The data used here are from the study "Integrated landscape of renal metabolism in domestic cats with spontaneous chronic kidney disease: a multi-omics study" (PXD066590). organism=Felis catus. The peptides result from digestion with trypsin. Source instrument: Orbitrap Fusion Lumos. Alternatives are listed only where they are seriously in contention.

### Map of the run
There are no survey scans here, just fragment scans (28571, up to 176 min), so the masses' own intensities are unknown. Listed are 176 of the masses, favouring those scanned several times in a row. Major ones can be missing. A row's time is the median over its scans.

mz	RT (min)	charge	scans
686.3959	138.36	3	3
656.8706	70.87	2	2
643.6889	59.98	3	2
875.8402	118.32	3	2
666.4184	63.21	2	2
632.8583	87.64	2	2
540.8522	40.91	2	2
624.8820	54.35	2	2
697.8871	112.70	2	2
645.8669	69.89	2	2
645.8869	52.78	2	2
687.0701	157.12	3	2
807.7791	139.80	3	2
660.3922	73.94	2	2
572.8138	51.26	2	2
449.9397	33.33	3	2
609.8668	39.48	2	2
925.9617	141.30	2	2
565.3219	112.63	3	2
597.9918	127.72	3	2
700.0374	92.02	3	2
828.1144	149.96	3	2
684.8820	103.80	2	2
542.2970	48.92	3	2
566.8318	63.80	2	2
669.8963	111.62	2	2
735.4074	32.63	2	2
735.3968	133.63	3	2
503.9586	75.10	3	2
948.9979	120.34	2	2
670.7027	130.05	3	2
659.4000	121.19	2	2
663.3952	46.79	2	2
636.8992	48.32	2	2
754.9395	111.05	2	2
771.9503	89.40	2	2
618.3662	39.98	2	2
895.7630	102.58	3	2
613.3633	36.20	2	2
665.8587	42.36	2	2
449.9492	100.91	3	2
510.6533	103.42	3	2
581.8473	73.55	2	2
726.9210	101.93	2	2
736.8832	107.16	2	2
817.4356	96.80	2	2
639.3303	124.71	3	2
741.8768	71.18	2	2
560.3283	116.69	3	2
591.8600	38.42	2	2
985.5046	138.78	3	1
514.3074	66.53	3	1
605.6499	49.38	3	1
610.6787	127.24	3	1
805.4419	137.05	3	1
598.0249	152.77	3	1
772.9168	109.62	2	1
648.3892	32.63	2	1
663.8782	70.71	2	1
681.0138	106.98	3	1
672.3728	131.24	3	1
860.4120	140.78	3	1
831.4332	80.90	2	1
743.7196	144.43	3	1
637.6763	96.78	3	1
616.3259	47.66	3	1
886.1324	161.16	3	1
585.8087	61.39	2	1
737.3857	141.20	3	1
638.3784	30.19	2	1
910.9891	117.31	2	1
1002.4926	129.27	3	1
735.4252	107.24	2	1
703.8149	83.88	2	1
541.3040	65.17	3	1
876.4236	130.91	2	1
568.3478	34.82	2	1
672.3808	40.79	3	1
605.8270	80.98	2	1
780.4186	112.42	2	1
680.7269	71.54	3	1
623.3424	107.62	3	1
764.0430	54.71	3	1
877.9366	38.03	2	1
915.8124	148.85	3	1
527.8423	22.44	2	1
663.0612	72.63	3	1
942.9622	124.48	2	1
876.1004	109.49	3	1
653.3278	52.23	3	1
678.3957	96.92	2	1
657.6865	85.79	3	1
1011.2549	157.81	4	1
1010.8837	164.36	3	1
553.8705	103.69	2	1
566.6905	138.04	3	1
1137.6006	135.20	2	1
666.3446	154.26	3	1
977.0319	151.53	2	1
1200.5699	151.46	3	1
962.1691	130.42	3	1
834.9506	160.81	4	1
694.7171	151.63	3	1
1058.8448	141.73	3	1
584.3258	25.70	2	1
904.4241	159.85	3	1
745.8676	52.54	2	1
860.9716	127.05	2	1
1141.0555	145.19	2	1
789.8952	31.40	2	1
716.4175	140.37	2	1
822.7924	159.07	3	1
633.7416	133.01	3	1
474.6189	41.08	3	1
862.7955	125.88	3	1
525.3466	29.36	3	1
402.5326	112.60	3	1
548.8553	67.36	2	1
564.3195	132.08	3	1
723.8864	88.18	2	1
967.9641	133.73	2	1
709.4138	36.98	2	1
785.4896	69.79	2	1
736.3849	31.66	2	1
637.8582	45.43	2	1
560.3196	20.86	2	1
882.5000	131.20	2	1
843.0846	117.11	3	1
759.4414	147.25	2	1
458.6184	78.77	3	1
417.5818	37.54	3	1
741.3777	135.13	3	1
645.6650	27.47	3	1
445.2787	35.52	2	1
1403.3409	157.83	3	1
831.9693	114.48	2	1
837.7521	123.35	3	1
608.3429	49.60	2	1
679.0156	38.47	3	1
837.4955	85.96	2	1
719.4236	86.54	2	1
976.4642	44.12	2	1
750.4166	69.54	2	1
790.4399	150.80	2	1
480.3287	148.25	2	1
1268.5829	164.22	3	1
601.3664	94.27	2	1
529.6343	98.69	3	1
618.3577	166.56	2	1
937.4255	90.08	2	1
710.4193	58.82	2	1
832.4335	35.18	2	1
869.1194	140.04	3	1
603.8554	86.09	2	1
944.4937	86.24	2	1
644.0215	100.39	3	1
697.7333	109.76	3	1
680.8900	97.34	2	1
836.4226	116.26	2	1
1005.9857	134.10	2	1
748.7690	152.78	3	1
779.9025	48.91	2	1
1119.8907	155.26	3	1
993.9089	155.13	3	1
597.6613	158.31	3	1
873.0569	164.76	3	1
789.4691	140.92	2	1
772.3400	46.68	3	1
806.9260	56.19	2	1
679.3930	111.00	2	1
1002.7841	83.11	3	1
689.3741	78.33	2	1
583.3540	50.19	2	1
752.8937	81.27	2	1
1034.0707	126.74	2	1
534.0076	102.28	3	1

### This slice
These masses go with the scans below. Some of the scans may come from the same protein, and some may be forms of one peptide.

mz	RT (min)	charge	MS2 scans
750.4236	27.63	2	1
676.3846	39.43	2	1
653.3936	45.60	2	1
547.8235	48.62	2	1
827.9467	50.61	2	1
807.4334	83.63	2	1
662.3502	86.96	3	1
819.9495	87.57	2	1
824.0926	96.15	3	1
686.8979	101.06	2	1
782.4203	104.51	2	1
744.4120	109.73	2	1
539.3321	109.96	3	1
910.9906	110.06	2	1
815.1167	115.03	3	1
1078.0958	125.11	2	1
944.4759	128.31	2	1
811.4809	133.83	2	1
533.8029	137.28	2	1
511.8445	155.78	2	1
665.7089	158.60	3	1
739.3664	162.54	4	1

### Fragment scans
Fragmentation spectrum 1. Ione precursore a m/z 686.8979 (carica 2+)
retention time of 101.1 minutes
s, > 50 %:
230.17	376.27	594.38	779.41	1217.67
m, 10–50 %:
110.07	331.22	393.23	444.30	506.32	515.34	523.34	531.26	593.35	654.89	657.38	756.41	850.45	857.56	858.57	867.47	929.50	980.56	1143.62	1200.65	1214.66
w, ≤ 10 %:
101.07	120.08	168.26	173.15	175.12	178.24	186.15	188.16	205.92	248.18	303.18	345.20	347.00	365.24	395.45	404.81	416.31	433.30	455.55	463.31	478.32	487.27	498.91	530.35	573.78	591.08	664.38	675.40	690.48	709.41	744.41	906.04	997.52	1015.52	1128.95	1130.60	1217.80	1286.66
Fragment assignments:
  376.27 y1 +K[TMT6plex]
  523.34 y2 +F
  594.38 y3 +A
  709.41 y4 +D
  867.47 y6 +SA
  980.56 y7 +L
  393.23 b1 +[TMT6plex]-Y
  506.32 b2 +L
  593.35 b3 +S
  664.38 b4 +A
  779.41 b5 +D
  850.45 b6 +A
  997.52 b7 +F
  365.24 a1
  478.32 a2
  120.08 imm F
  230.17 cleaved tag
Candidates:
  [TMT6plex]-YLSADAFK[TMT6plex] - 99%
From: Aminopeptidase (ERAP1, A0ABI7WVQ6)

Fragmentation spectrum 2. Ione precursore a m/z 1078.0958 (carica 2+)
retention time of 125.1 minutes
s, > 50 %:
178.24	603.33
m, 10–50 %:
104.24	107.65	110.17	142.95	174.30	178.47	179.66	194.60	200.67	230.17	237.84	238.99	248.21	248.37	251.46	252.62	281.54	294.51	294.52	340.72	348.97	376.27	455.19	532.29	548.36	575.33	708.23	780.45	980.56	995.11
Fragment assignments:
  376.27 y1 +K[TMT6plex]
  548.36 y3 +TA
  780.45 y5 +TM
  980.56 y7 +TV
  532.29 b4
  603.33 b5 +A
  575.33 a5
  230.17 cleaved tag
Candidates:
  [TMT6plex]-STGGAPTFNITVTMTAK[TMT6plex] - 90%
From: Profilin (PFN1, A0ABI7ZTY4)

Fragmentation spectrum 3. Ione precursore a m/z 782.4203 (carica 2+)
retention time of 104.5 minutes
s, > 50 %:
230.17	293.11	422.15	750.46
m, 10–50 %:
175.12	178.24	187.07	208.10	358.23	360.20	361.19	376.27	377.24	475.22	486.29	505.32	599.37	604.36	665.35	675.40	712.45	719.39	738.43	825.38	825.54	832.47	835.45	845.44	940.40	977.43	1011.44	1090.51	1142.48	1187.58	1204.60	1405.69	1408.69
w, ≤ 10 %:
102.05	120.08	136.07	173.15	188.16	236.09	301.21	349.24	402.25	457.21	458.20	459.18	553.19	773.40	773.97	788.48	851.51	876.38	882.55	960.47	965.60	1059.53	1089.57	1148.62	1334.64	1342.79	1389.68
Fragment assignments:
  175.12 y1 +R
  845.44 y8
  960.47 y9 +D
  1059.53 y10 +V
  377.24 b1 +[TMT6plex]-F
  604.36 b3 +QV
  719.39 b4 +D
  832.47 b5 +L
  349.24 a1
  102.05 imm E
  120.08 imm F
  230.17 cleaved tag
Candidates:
  [TMT6plex]-FQVDLVSENAGR - 90%
From: Solute carrier family 12 member 2 (SLC12A2, A0ABI7YV03)

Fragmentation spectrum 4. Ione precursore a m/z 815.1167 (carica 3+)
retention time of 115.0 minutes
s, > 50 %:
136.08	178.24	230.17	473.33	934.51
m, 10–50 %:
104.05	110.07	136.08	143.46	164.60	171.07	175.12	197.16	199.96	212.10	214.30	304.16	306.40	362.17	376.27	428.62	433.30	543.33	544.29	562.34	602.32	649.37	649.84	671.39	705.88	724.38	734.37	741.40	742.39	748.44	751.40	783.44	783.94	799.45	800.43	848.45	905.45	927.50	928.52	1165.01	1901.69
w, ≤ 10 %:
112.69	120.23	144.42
Fragment assignments:
  376.27 y1 +K[TMT6plex]
  433.30 y2 +G
  562.34 y3 +E
  649.37 y4 +S
  748.44 y5 +V
  934.51 y6 +W
  543.33 b3 +[TMT6plex]-EAI
  671.39 b4 +Q
  799.45 b5 +Q
  927.50 b6 +Q
  230.17 cleaved tag
Candidates:
  [TMT6plex]-EAIQQQQNQLVWVSEGK[TMT6plex] - 99%
From: Tight junction protein 1 (TJP1, A0ABI7WNW2)

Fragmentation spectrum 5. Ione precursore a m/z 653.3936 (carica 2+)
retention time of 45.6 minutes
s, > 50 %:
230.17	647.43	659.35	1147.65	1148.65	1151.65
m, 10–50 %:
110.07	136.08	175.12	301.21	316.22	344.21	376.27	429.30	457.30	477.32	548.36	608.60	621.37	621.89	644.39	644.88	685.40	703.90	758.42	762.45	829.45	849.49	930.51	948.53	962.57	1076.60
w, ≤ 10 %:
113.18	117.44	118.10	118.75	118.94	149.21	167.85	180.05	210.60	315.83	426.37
Fragment assignments:
  376.27 y1 +K[TMT6plex]
  477.32 y2 +T
  548.36 y3 +A
  647.43 y4 +V
  762.45 y5 +D
  849.49 y6 +S
  962.57 y7 +L
  344.21 b1 +[TMT6plex]-N
  457.30 b2 +L
  659.35 b4 +SD
  758.42 b5 +V
  829.45 b6 +A
  930.51 b7 +T
  316.22 a1
  429.30 a2
  644.39 parent-18^2+
  644.88 parent-17^2+
  230.17 cleaved tag
Candidates:
  [TMT6plex]-NLSDVATK[TMT6plex] - 99%
From: Junction plakoglobin (JUP, A0ABI8A071)

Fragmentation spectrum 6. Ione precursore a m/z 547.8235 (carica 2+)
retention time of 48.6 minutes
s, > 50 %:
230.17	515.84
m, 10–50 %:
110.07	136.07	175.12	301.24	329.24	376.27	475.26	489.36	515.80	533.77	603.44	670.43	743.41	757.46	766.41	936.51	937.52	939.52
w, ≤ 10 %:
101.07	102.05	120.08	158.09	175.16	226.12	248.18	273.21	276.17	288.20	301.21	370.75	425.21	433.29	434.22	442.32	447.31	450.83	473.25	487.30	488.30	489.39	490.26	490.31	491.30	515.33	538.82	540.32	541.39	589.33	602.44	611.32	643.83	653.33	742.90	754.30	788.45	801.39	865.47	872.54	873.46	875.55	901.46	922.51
Fragment assignments:
  175.12 y1 +R
  425.21 y3 +SY
  653.33 y5 +VE
  766.41 y6 +L
  329.24 b1 +[TMT6plex]-V
  442.32 b2 +L
  541.39 b3 +V
  670.43 b4 +E
  757.46 b5 +S
  158.09 y1-17
  301.24 a1
  102.05 imm E
  136.07 imm Y
  230.17 cleaved tag
Candidates:
  [TMT6plex]-VLVESYR - 99%
From: Nucleoredoxin (NXN, A0ABI8ANU8)

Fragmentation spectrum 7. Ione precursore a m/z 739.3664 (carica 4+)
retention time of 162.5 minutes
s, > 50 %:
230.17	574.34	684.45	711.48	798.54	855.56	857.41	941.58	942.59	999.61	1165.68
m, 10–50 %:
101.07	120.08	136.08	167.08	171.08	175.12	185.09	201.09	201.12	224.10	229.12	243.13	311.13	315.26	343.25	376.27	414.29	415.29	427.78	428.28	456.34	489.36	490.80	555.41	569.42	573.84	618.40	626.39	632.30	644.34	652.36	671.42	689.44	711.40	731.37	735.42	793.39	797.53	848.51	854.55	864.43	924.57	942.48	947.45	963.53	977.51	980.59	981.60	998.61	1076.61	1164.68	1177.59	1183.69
Fragment assignments:
  175.12 y1 +R
  632.30 y6
  857.41 y8 +PQ
  343.25 b1 +[TMT6plex]-L
  735.42 b5
  848.51 b6 +I
  963.53 b7 +D
  1076.61 b8 +L
  315.26 a1
  101.07 imm Q
  120.08 imm F
  230.17 cleaved tag
Candidates:
  [TMT6plex]-LFTSGIDLMDM[Oxidation]ASDILQPQGDDVAR at M+1 - 45%
  [TMT6plex]-LFTSGIDLM[Oxidation]DMASDILQPQGDDVAR at M+1 - 40%
The doubt is over which residue is modified.
From: Enoyl-CoA hydratase 1 (ECH1, A0ABI8AAK7)

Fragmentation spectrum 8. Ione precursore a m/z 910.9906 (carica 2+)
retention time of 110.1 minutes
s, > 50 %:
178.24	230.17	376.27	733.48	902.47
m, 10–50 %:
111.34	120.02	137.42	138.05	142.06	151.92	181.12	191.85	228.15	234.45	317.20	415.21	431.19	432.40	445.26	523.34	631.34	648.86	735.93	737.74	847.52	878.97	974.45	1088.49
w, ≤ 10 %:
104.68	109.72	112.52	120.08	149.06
Fragment assignments:
  376.27 y1 +K[TMT6plex]
  523.34 y2 +F
  733.48 y4 +PL
  847.52 y5 +N
  317.20 b1 +[TMT6plex]-S
  445.26 b2 +Q
  631.34 b3 +W
  974.45 b6 +NND
  1088.49 b7 +N
  902.47 parent-17^2+
  120.08 imm F
  230.17 cleaved tag
Candidates:
  [TMT6plex]-SQWNNDNPLFK[TMT6plex] - 99%
From: Integrin beta (ITGB2, A0ABI7ZVN3)

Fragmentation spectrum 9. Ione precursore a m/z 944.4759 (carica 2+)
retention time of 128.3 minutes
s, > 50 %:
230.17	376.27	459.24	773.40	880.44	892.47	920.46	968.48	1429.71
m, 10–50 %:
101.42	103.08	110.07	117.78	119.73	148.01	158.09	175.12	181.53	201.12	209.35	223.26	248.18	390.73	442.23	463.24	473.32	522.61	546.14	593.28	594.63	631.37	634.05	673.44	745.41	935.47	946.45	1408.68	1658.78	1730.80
Fragment assignments:
  175.12 y1 +R
  968.48 y8
  1429.71 y12
  459.24 b3 +[TMT6plex]-GGD
  773.40 b6 +VSQ
  920.46 b7 +F
  158.09 y1-17
  892.47 a7
  935.47 parent-18^2+
  230.17 cleaved tag
Candidates:
  [TMT6plex]-GGDVSQFPYVEFTGR - 90%
From: Transmembrane protein 106B (TMEM106B, A0ABI7W061)

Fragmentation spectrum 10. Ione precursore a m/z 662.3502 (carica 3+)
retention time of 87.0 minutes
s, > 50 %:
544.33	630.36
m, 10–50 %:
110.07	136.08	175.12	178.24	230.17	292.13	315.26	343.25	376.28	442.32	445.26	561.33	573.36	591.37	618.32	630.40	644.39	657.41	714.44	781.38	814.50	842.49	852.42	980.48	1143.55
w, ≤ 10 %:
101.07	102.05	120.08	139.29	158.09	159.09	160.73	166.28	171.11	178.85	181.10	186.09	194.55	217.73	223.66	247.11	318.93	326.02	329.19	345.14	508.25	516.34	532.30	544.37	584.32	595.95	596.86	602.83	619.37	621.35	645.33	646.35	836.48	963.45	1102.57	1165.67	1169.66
Fragment assignments:
  175.12 y1 +R
  618.32 y5
  781.38 y6 +Y
  852.42 y7 +A
  980.48 y8 +Q
  1143.55 y9 +Y
  445.26 b3 +[TMT6plex]-GSA
  544.33 b4 +V
  657.41 b5 +L
  714.44 b6 +G
  842.49 b7 +Q
  158.09 y1-17
  963.45 y8-17
  516.34 a4
  814.50 a7
  171.11 internal-AV
  186.09 internal-GQ
  292.13 internal-QY
  345.14 internal-SEQ
  101.07 imm Q
  102.05 imm E
  136.08 imm Y
  230.17 cleaved tag
Candidates:
  [TMT6plex]-GSAVLGQYQAYSEQVR - 99%
From: Hexose-6-phosphate dehydrogenase/glucose 1-dehydrogenase (H6PD, A0ABI8AH70)

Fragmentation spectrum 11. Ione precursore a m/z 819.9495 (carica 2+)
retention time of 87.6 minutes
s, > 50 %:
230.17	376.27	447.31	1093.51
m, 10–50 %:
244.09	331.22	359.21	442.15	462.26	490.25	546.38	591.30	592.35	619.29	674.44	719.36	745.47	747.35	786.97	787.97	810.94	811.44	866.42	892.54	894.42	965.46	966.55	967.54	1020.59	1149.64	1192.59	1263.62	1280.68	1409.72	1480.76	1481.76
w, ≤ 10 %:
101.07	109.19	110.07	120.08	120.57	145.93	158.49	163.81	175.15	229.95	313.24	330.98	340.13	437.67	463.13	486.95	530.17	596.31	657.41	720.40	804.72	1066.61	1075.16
Fragment assignments:
  376.27 y1 +K[TMT6plex]
  447.31 y2 +A
  546.38 y3 +V
  674.44 y4 +Q
  745.47 y5 +A
  892.54 y6 +F
  1020.59 y7 +Q
  1149.64 y8 +E
  1280.68 y9 +M
  359.21 b1 +[TMT6plex]-E
  490.25 b2 +M
  619.29 b3 +E
  747.35 b4 +Q
  894.42 b5 +F
  965.46 b6 +A
  1093.51 b7 +Q
  1192.59 b8 +V
  1263.62 b9 +A
  657.41 y4-17
  331.22 a1
  462.26 a2
  591.30 a3
  719.36 a4
  866.42 a5
  810.94 parent-18^2+
  811.44 parent-17^2+
  101.07 imm Q
  120.08 imm F
  230.17 cleaved tag
Candidates:
  [TMT6plex]-EMEQFAQVAK[TMT6plex] - 99%
From: NADH dehydrogenase [ubiquinone] 1 beta subcomplex subunit 10 (NDUFB10, A0ABI7WCT0)

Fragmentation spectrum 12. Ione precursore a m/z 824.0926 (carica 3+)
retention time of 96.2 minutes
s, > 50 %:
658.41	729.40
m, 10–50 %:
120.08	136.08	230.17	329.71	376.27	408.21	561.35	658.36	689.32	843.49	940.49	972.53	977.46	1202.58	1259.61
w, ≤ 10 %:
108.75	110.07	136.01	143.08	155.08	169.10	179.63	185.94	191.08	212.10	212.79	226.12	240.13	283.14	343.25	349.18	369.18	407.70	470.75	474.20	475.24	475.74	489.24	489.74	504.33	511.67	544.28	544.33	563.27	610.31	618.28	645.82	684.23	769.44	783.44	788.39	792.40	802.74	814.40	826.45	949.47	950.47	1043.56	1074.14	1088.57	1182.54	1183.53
Fragment assignments:
  376.27 y1 +K[TMT6plex]
  504.33 y2 +Q
  561.35 y3 +G
  658.41 y4 +P
  329.71 y4^2+
  843.49 y6 +GQ
  972.53 y7 +E
  1043.56 y8 +A
  343.25 b1 +[TMT6plex]-L
  658.36 b4 +AED
  729.40 b5 +A
  826.45 b6 +P
  940.49 b7 +N
  1202.58 b9 +FD
  1259.61 b10 +G
  769.44 y5-17
  814.40 y14-17^2+
  143.08 internal-AA
  155.08 internal-GP
  169.10 internal-AP
  212.10 internal-PN
  226.12 internal-QP
  240.13 internal-PAA
  369.18 internal-PAAE
  474.20 internal-PNFD
  120.08 imm F
  230.17 cleaved tag
Candidates:
  [TMT6plex]-LAEDAPNFDGPAAEGQPGQK[TMT6plex] - 99%
From: Eukaryotic translation initiation factor 4 gamma 2 (EIF4G2, A0ABI7YNH9)

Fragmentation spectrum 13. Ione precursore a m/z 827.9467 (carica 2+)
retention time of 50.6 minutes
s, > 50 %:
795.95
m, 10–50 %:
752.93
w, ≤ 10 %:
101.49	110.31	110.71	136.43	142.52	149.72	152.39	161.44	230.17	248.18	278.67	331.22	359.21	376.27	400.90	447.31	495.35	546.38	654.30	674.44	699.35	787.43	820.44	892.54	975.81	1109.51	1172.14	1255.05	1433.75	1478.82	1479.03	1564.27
Against scan 11, this peptide measures about 15.99 Da heavier. Recurring here: scan 11's b1, y1, y2, y3, y4 and y6. Moved by the same mass: that scan's b7 to 1109.51.
Fragment assignments:
  376.27 y1 +K[TMT6plex]
  447.31 y2 +A
  546.38 y3 +V
  674.44 y4 +Q
  892.54 y6 +FA
  359.21 b1 +[TMT6plex]-E
  1109.51 b7
  699.35 b4-64
  331.22 a1
  795.95 parent-64^2+
  230.17 cleaved tag
Candidates:
  [TMT6plex]-EM[Oxidation]EQFAQVAK[TMT6plex] - 99%
From: NADH dehydrogenase [ubiquinone] 1 beta subcomplex subunit 10 (NDUFB10, A0ABI7WCT0)

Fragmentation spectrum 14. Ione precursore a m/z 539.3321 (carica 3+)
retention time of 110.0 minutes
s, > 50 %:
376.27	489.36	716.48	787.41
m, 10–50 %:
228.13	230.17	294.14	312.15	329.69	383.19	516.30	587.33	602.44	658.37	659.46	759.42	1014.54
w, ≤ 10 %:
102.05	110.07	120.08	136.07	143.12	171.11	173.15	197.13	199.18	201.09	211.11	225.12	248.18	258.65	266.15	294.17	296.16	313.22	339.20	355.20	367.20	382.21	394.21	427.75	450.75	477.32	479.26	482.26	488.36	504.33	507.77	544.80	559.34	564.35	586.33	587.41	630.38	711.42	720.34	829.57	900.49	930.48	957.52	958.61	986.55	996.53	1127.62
Fragment assignments:
  376.27 y1 +K[TMT6plex]
  489.36 y2 +L
  602.44 y3 +L
  659.46 y4 +G
  716.48 y5 +G
  829.57 y6 +L
  958.61 y7 +E
  516.30 b3 +[TMT6plex]-TGQ
  587.33 b4 +A
  658.37 b5 +A
  787.41 b6 +E
  900.49 b7 +L
  957.52 b8 +G
  1014.54 b9 +G
  1127.62 b10 +L
  996.53 b9-18
  559.34 a4
  630.38 a5
  759.42 a6
  986.55 a9
  143.12 internal-LG-28
  171.11 internal-LG
  201.09 internal-AE
  228.13 internal-LGG
  102.05 imm E
  230.17 cleaved tag
Candidates:
  [TMT6plex]-TGQAAELGGLLK[TMT6plex] - 99%
From: PCI domain-containing protein (PSMD11, A0ABI7XZ17)

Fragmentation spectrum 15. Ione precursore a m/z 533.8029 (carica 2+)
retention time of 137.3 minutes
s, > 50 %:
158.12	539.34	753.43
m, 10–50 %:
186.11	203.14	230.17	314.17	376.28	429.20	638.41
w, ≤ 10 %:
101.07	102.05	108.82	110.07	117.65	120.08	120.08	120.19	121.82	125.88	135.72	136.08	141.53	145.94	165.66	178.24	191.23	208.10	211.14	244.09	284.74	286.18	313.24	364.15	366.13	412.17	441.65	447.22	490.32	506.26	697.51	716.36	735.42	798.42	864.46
Fragment assignments:
  376.28 y1 +K[TMT6plex]
  539.34 y2 +Y
  638.41 y3 +V
  429.20 b4
  102.05 imm E
  136.08 imm Y
  230.17 cleaved tag
Candidates:
  [Acetyl]-ASVEVYK[TMT6plex] - 60%
  [Acetyl]-ASVVEYK[TMT6plex] - 15%
Two adjacent residues could be the other way round.

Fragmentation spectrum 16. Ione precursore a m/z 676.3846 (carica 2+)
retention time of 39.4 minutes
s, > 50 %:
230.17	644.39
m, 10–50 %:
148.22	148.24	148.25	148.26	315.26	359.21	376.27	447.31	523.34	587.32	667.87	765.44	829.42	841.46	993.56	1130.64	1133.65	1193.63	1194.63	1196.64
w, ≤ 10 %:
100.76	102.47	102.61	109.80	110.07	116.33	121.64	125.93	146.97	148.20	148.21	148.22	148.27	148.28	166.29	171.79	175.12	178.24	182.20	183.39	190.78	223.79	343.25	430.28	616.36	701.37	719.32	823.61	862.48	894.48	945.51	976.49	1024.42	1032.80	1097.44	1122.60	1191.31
Fragment assignments:
  376.27 y1 +K[TMT6plex]
  523.34 y2 +F
  765.44 y4 +NQ
  894.48 y5 +E
  993.56 y6 +V
  359.21 b1 +[TMT6plex]-E
  587.32 b3 +VE
  701.37 b4 +N
  829.42 b5 +Q
  976.49 b6 +F
  430.28 a2
  667.87 parent-17^2+
  230.17 cleaved tag
Candidates:
  [TMT6plex]-EVENQFK[TMT6plex] - 99%
From: Aminopeptidase (ERAP1, A0ABI7WVQ6)

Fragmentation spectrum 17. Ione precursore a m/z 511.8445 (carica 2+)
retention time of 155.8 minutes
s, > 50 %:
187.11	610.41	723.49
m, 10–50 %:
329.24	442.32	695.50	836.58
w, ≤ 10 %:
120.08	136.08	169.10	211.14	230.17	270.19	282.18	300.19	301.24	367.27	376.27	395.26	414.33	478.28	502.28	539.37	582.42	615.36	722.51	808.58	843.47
Fragment assignments:
  187.11 y2 +PA
  300.19 y3 +L
  329.24 b1 +[TMT6plex]-V
  442.32 b2 +L
  539.37 b3 +P
  610.41 b4 +A
  723.49 b5 +L
  836.58 b6 +L
  169.10 y2-18
  282.18 y3-18
  395.26 y4-18
  301.24 a1
  414.33 a2
  582.42 a4
  695.50 a5
  808.58 a6
  211.14 internal-LP
  230.17 cleaved tag
Candidates:
  [TMT6plex]-VLPALLPA - 99%
From: Fumarylacetoacetase (FAH, A0ABI7ZPT5)

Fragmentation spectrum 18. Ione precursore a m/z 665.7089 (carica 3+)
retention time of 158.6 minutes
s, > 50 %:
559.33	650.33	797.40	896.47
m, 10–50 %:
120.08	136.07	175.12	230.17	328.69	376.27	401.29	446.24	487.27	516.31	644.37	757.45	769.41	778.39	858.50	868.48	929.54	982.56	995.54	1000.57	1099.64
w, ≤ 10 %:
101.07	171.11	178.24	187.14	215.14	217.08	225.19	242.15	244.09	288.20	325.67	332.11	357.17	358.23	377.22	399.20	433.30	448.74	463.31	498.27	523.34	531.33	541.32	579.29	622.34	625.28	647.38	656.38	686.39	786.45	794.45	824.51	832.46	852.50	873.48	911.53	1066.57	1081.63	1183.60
Fragment assignments:
  175.12 y1 +R
  288.20 y2 +I
  401.29 y3 +I
  516.31 y4 +D
  644.37 y5 +Q
  757.45 y6 +L
  858.50 y7 +T
  929.54 y8 +A
  1000.57 y9 +A
  1099.64 y10 +V
  358.23 b1 +[TMT6plex]-Q
  487.27 b2 +E
  650.33 b3 +Y
  797.40 b4 +F
  896.47 b5 +V
  995.54 b6 +V
  1066.57 b7 +A
  911.53 y8-18
  982.56 y9-18
  1081.63 y10-18
  541.32 y10-18^2+
  622.34 a3
  769.41 a4
  868.48 a5
  171.11 internal-VA
  187.14 internal-TL-28
  215.14 internal-TL
  242.15 internal-LQ
  244.09 internal-QD
  357.17 internal-LQD
  101.07 imm Q
  120.08 imm F
  136.07 imm Y
  230.17 cleaved tag
Candidates:
  [TMT6plex]-QEYFVVAATLQDIIR - 99%
From: Alpha-1,4 glucan phosphorylase (PYGL, A0ABI7VWS2)

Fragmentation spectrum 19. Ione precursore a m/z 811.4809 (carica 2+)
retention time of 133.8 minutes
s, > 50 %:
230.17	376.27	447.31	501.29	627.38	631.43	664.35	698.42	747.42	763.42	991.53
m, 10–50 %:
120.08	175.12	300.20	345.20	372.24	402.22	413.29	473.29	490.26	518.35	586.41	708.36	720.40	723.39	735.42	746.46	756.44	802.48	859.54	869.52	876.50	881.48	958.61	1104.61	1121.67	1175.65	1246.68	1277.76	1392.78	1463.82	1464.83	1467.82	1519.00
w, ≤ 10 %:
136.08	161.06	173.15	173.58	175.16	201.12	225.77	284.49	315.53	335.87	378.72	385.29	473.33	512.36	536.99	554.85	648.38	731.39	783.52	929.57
Fragment assignments:
  376.27 y1 +K[TMT6plex]
  447.31 y2 +A
  518.35 y3 +A
  631.43 y4 +L
  746.46 y5 +D
  859.54 y6 +L
  958.61 y7 +V
  1121.67 y8 +Y
  1277.76 y10 +GV
  345.20 b1 +[TMT6plex]-D
  402.22 b2 +G
  501.29 b3 +V
  664.35 b4 +Y
  763.42 b5 +V
  876.50 b6 +L
  991.53 b7 +D
  1104.61 b8 +L
  1175.65 b9 +A
  1246.68 b10 +A
  473.29 a3
  735.42 a5
  802.48 parent-18^2+
  136.08 imm Y
  230.17 cleaved tag
Candidates:
  [TMT6plex]-DGVYVLDLAAK[TMT6plex] - 99%
From: ATP-citrate synthase (ACLY, A0ABI8A244)

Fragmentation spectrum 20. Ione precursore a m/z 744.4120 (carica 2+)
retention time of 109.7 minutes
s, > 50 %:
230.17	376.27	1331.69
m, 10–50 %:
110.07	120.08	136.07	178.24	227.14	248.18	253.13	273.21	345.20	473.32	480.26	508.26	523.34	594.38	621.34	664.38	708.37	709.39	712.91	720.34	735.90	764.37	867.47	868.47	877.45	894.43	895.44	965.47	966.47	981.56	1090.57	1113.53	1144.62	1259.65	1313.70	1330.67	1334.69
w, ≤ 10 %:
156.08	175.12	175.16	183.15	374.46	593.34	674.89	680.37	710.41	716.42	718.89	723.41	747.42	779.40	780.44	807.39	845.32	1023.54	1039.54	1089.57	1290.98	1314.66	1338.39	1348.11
Relative to scan 1, the neutral mass is about 115.03 Da heavier. The peaks in common include that scan's y1, y2, y3 and y6. Shifted by that mass: that scan's b1 to 508.26 (b2 here), b2 to 621.34 (b3 here), b3 to 708.37 (b4 here), b5 to 894.43 (b6 here), b6 to 965.47 (b7 here).
Fragment assignments:
  376.27 y1 +K[TMT6plex]
  523.34 y2 +F
  594.38 y3 +A
  780.44 y5 +AD
  867.47 y6 +S
  345.20 b1 +[TMT6plex]-D
  508.26 b2 +Y
  621.34 b3 +L
  708.37 b4 +S
  894.43 b6 +AD
  965.47 b7 +A
  480.26 a2
  593.34 a3
  120.08 imm F
  136.07 imm Y
  230.17 cleaved tag
Candidates:
  [TMT6plex]-DYLSADAFK[TMT6plex] - 99%
From: Aminopeptidase (ERAP1, A0ABI7WVQ6)

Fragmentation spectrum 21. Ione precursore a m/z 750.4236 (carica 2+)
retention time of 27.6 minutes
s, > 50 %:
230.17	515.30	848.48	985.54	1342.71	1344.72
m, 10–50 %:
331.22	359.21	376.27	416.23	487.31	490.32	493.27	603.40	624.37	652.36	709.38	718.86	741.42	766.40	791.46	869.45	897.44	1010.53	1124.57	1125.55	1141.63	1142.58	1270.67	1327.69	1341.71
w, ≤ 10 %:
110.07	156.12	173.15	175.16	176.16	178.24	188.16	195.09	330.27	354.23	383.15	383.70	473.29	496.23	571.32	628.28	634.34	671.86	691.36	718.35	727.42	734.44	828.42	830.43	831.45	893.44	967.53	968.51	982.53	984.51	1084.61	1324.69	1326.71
Fragment assignments:
  376.27 y1 +K[TMT6plex]
  490.32 y2 +N
  603.40 y3 +I
  734.44 y4 +M
  791.46 y5 +G
  848.48 y6 +G
  985.54 y7 +H
  493.27 y7^2+
  1084.61 y8 +V
  1141.63 y9 +G
  571.32 y9^2+
  359.21 b1 +[TMT6plex]-E
  416.23 b2 +G
  515.30 b3 +V
  652.36 b4 +H
  709.38 b5 +G
  766.40 b6 +G
  383.70 b6^2+
  897.44 b7 +M
  1010.53 b8 +I
  1124.57 b9 +N
  473.29 y2-17
  831.45 y6-17
  968.51 y7-17
  634.34 b4-18
  331.22 a1
  487.31 a3
  624.37 a4
  869.45 a7
  982.53 a8
  741.42 parent-18^2+
  195.09 internal-HG
  383.15 internal-HGGM
  110.07 imm H
  230.17 cleaved tag
Candidates:
  [TMT6plex]-EGVHGGMINK[TMT6plex] - 99%
From: Profilin (PFN1, A0ABI7ZTY4)

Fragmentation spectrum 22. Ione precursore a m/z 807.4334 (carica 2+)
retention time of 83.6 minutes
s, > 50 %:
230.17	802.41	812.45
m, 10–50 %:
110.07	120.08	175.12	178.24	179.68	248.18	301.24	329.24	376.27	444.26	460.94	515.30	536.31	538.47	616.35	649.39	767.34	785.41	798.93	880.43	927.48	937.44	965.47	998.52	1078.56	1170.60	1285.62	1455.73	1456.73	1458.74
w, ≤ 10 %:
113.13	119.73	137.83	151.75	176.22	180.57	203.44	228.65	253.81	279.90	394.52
Fragment assignments:
  376.27 y1 +K[TMT6plex]
  536.31 y2 +C[Carbamidomethyl]
  649.39 y3 +I
  812.45 y4 +Y
  927.48 y5 +D
  998.52 y6 +A
  1170.60 y8 +AT
  1285.62 y9 +D
  329.24 b1 +[TMT6plex]-V
  444.26 b2 +D
  515.30 b3 +A
  616.35 b4 +T
  802.41 b6 +AD
  965.47 b7 +Y
  1078.56 b8 +I
  301.24 a1
  798.93 parent-17^2+
  230.17 cleaved tag
Candidates:
  [TMT6plex]-VDATADYIC[Carbamidomethyl]K[TMT6plex] - 99%
From: ATP-citrate synthase (ACLY, A0ABI8A244)

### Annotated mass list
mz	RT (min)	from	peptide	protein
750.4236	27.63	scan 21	[TMT6plex]-EGVHGGMINK[TMT6plex]	PFN1
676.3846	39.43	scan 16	[TMT6plex]-EVENQFK[TMT6plex]	ERAP1
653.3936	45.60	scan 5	[TMT6plex]-NLSDVATK[TMT6plex]	JUP
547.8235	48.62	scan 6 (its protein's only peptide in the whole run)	[TMT6plex]-VLVESYR	NXN (rests on one peptide)
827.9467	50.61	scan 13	[TMT6plex]-EM[Oxidation]EQFAQVAK[TMT6plex]	NDUFB10
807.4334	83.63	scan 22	[TMT6plex]-VDATADYIC[Carbamidomethyl]K[TMT6plex]	ACLY
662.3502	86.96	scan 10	[TMT6plex]-GSAVLGQYQAYSEQVR	H6PD
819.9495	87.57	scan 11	[TMT6plex]-EMEQFAQVAK[TMT6plex]	NDUFB10
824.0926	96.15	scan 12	[TMT6plex]-LAEDAPNFDGPAAEGQPGQK[TMT6plex]	EIF4G2
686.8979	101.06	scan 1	[TMT6plex]-YLSADAFK[TMT6plex]	ERAP1
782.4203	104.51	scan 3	[TMT6plex]-FQVDLVSENAGR	SLC12A2
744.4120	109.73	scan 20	[TMT6plex]-DYLSADAFK[TMT6plex]	ERAP1
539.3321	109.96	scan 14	[TMT6plex]-TGQAAELGGLLK[TMT6plex]	PSMD11
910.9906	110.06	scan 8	[TMT6plex]-SQWNNDNPLFK[TMT6plex]	ITGB2
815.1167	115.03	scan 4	[TMT6plex]-EAIQQQQNQLVWVSEGK[TMT6plex]	TJP1
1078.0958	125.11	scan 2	[TMT6plex]-STGGAPTFNITVTMTAK[TMT6plex]	PFN1
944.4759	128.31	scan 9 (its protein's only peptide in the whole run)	[TMT6plex]-GGDVSQFPYVEFTGR	TMEM106B (rests on one peptide)
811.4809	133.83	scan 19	[TMT6plex]-DGVYVLDLAAK[TMT6plex]	ACLY
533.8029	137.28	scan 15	[Acetyl]-ASVEVYK[TMT6plex] (uncertain)	-
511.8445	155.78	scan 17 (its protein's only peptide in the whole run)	[TMT6plex]-VLPALLPA	FAH (rests on one peptide)
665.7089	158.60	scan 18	[TMT6plex]-QEYFVVAATLQDIIR	PYGL
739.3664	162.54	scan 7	[TMT6plex]-LFTSGIDLMDM[Oxidation]ASDILQPQGDDVAR at M+1 (site uncertain)	ECH1

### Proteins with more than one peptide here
- Scans 1, 16 and 20: 3 peptides of Aminopeptidase (ERAP1, A0ABI7WVQ6). These scans cover residues 486-494 and 730-736 of its 977 residues.
- Scans 2 and 21: 2 peptides of Profilin (PFN1, A0ABI7ZTY4). These scans cover residues 133-149 and 158-167 of its 181 residues.
- Scans 19 and 22: 2 peptides of ATP-citrate synthase (ACLY, A0ABI8A244). These scans cover residues 224-244 of its 1115 residues.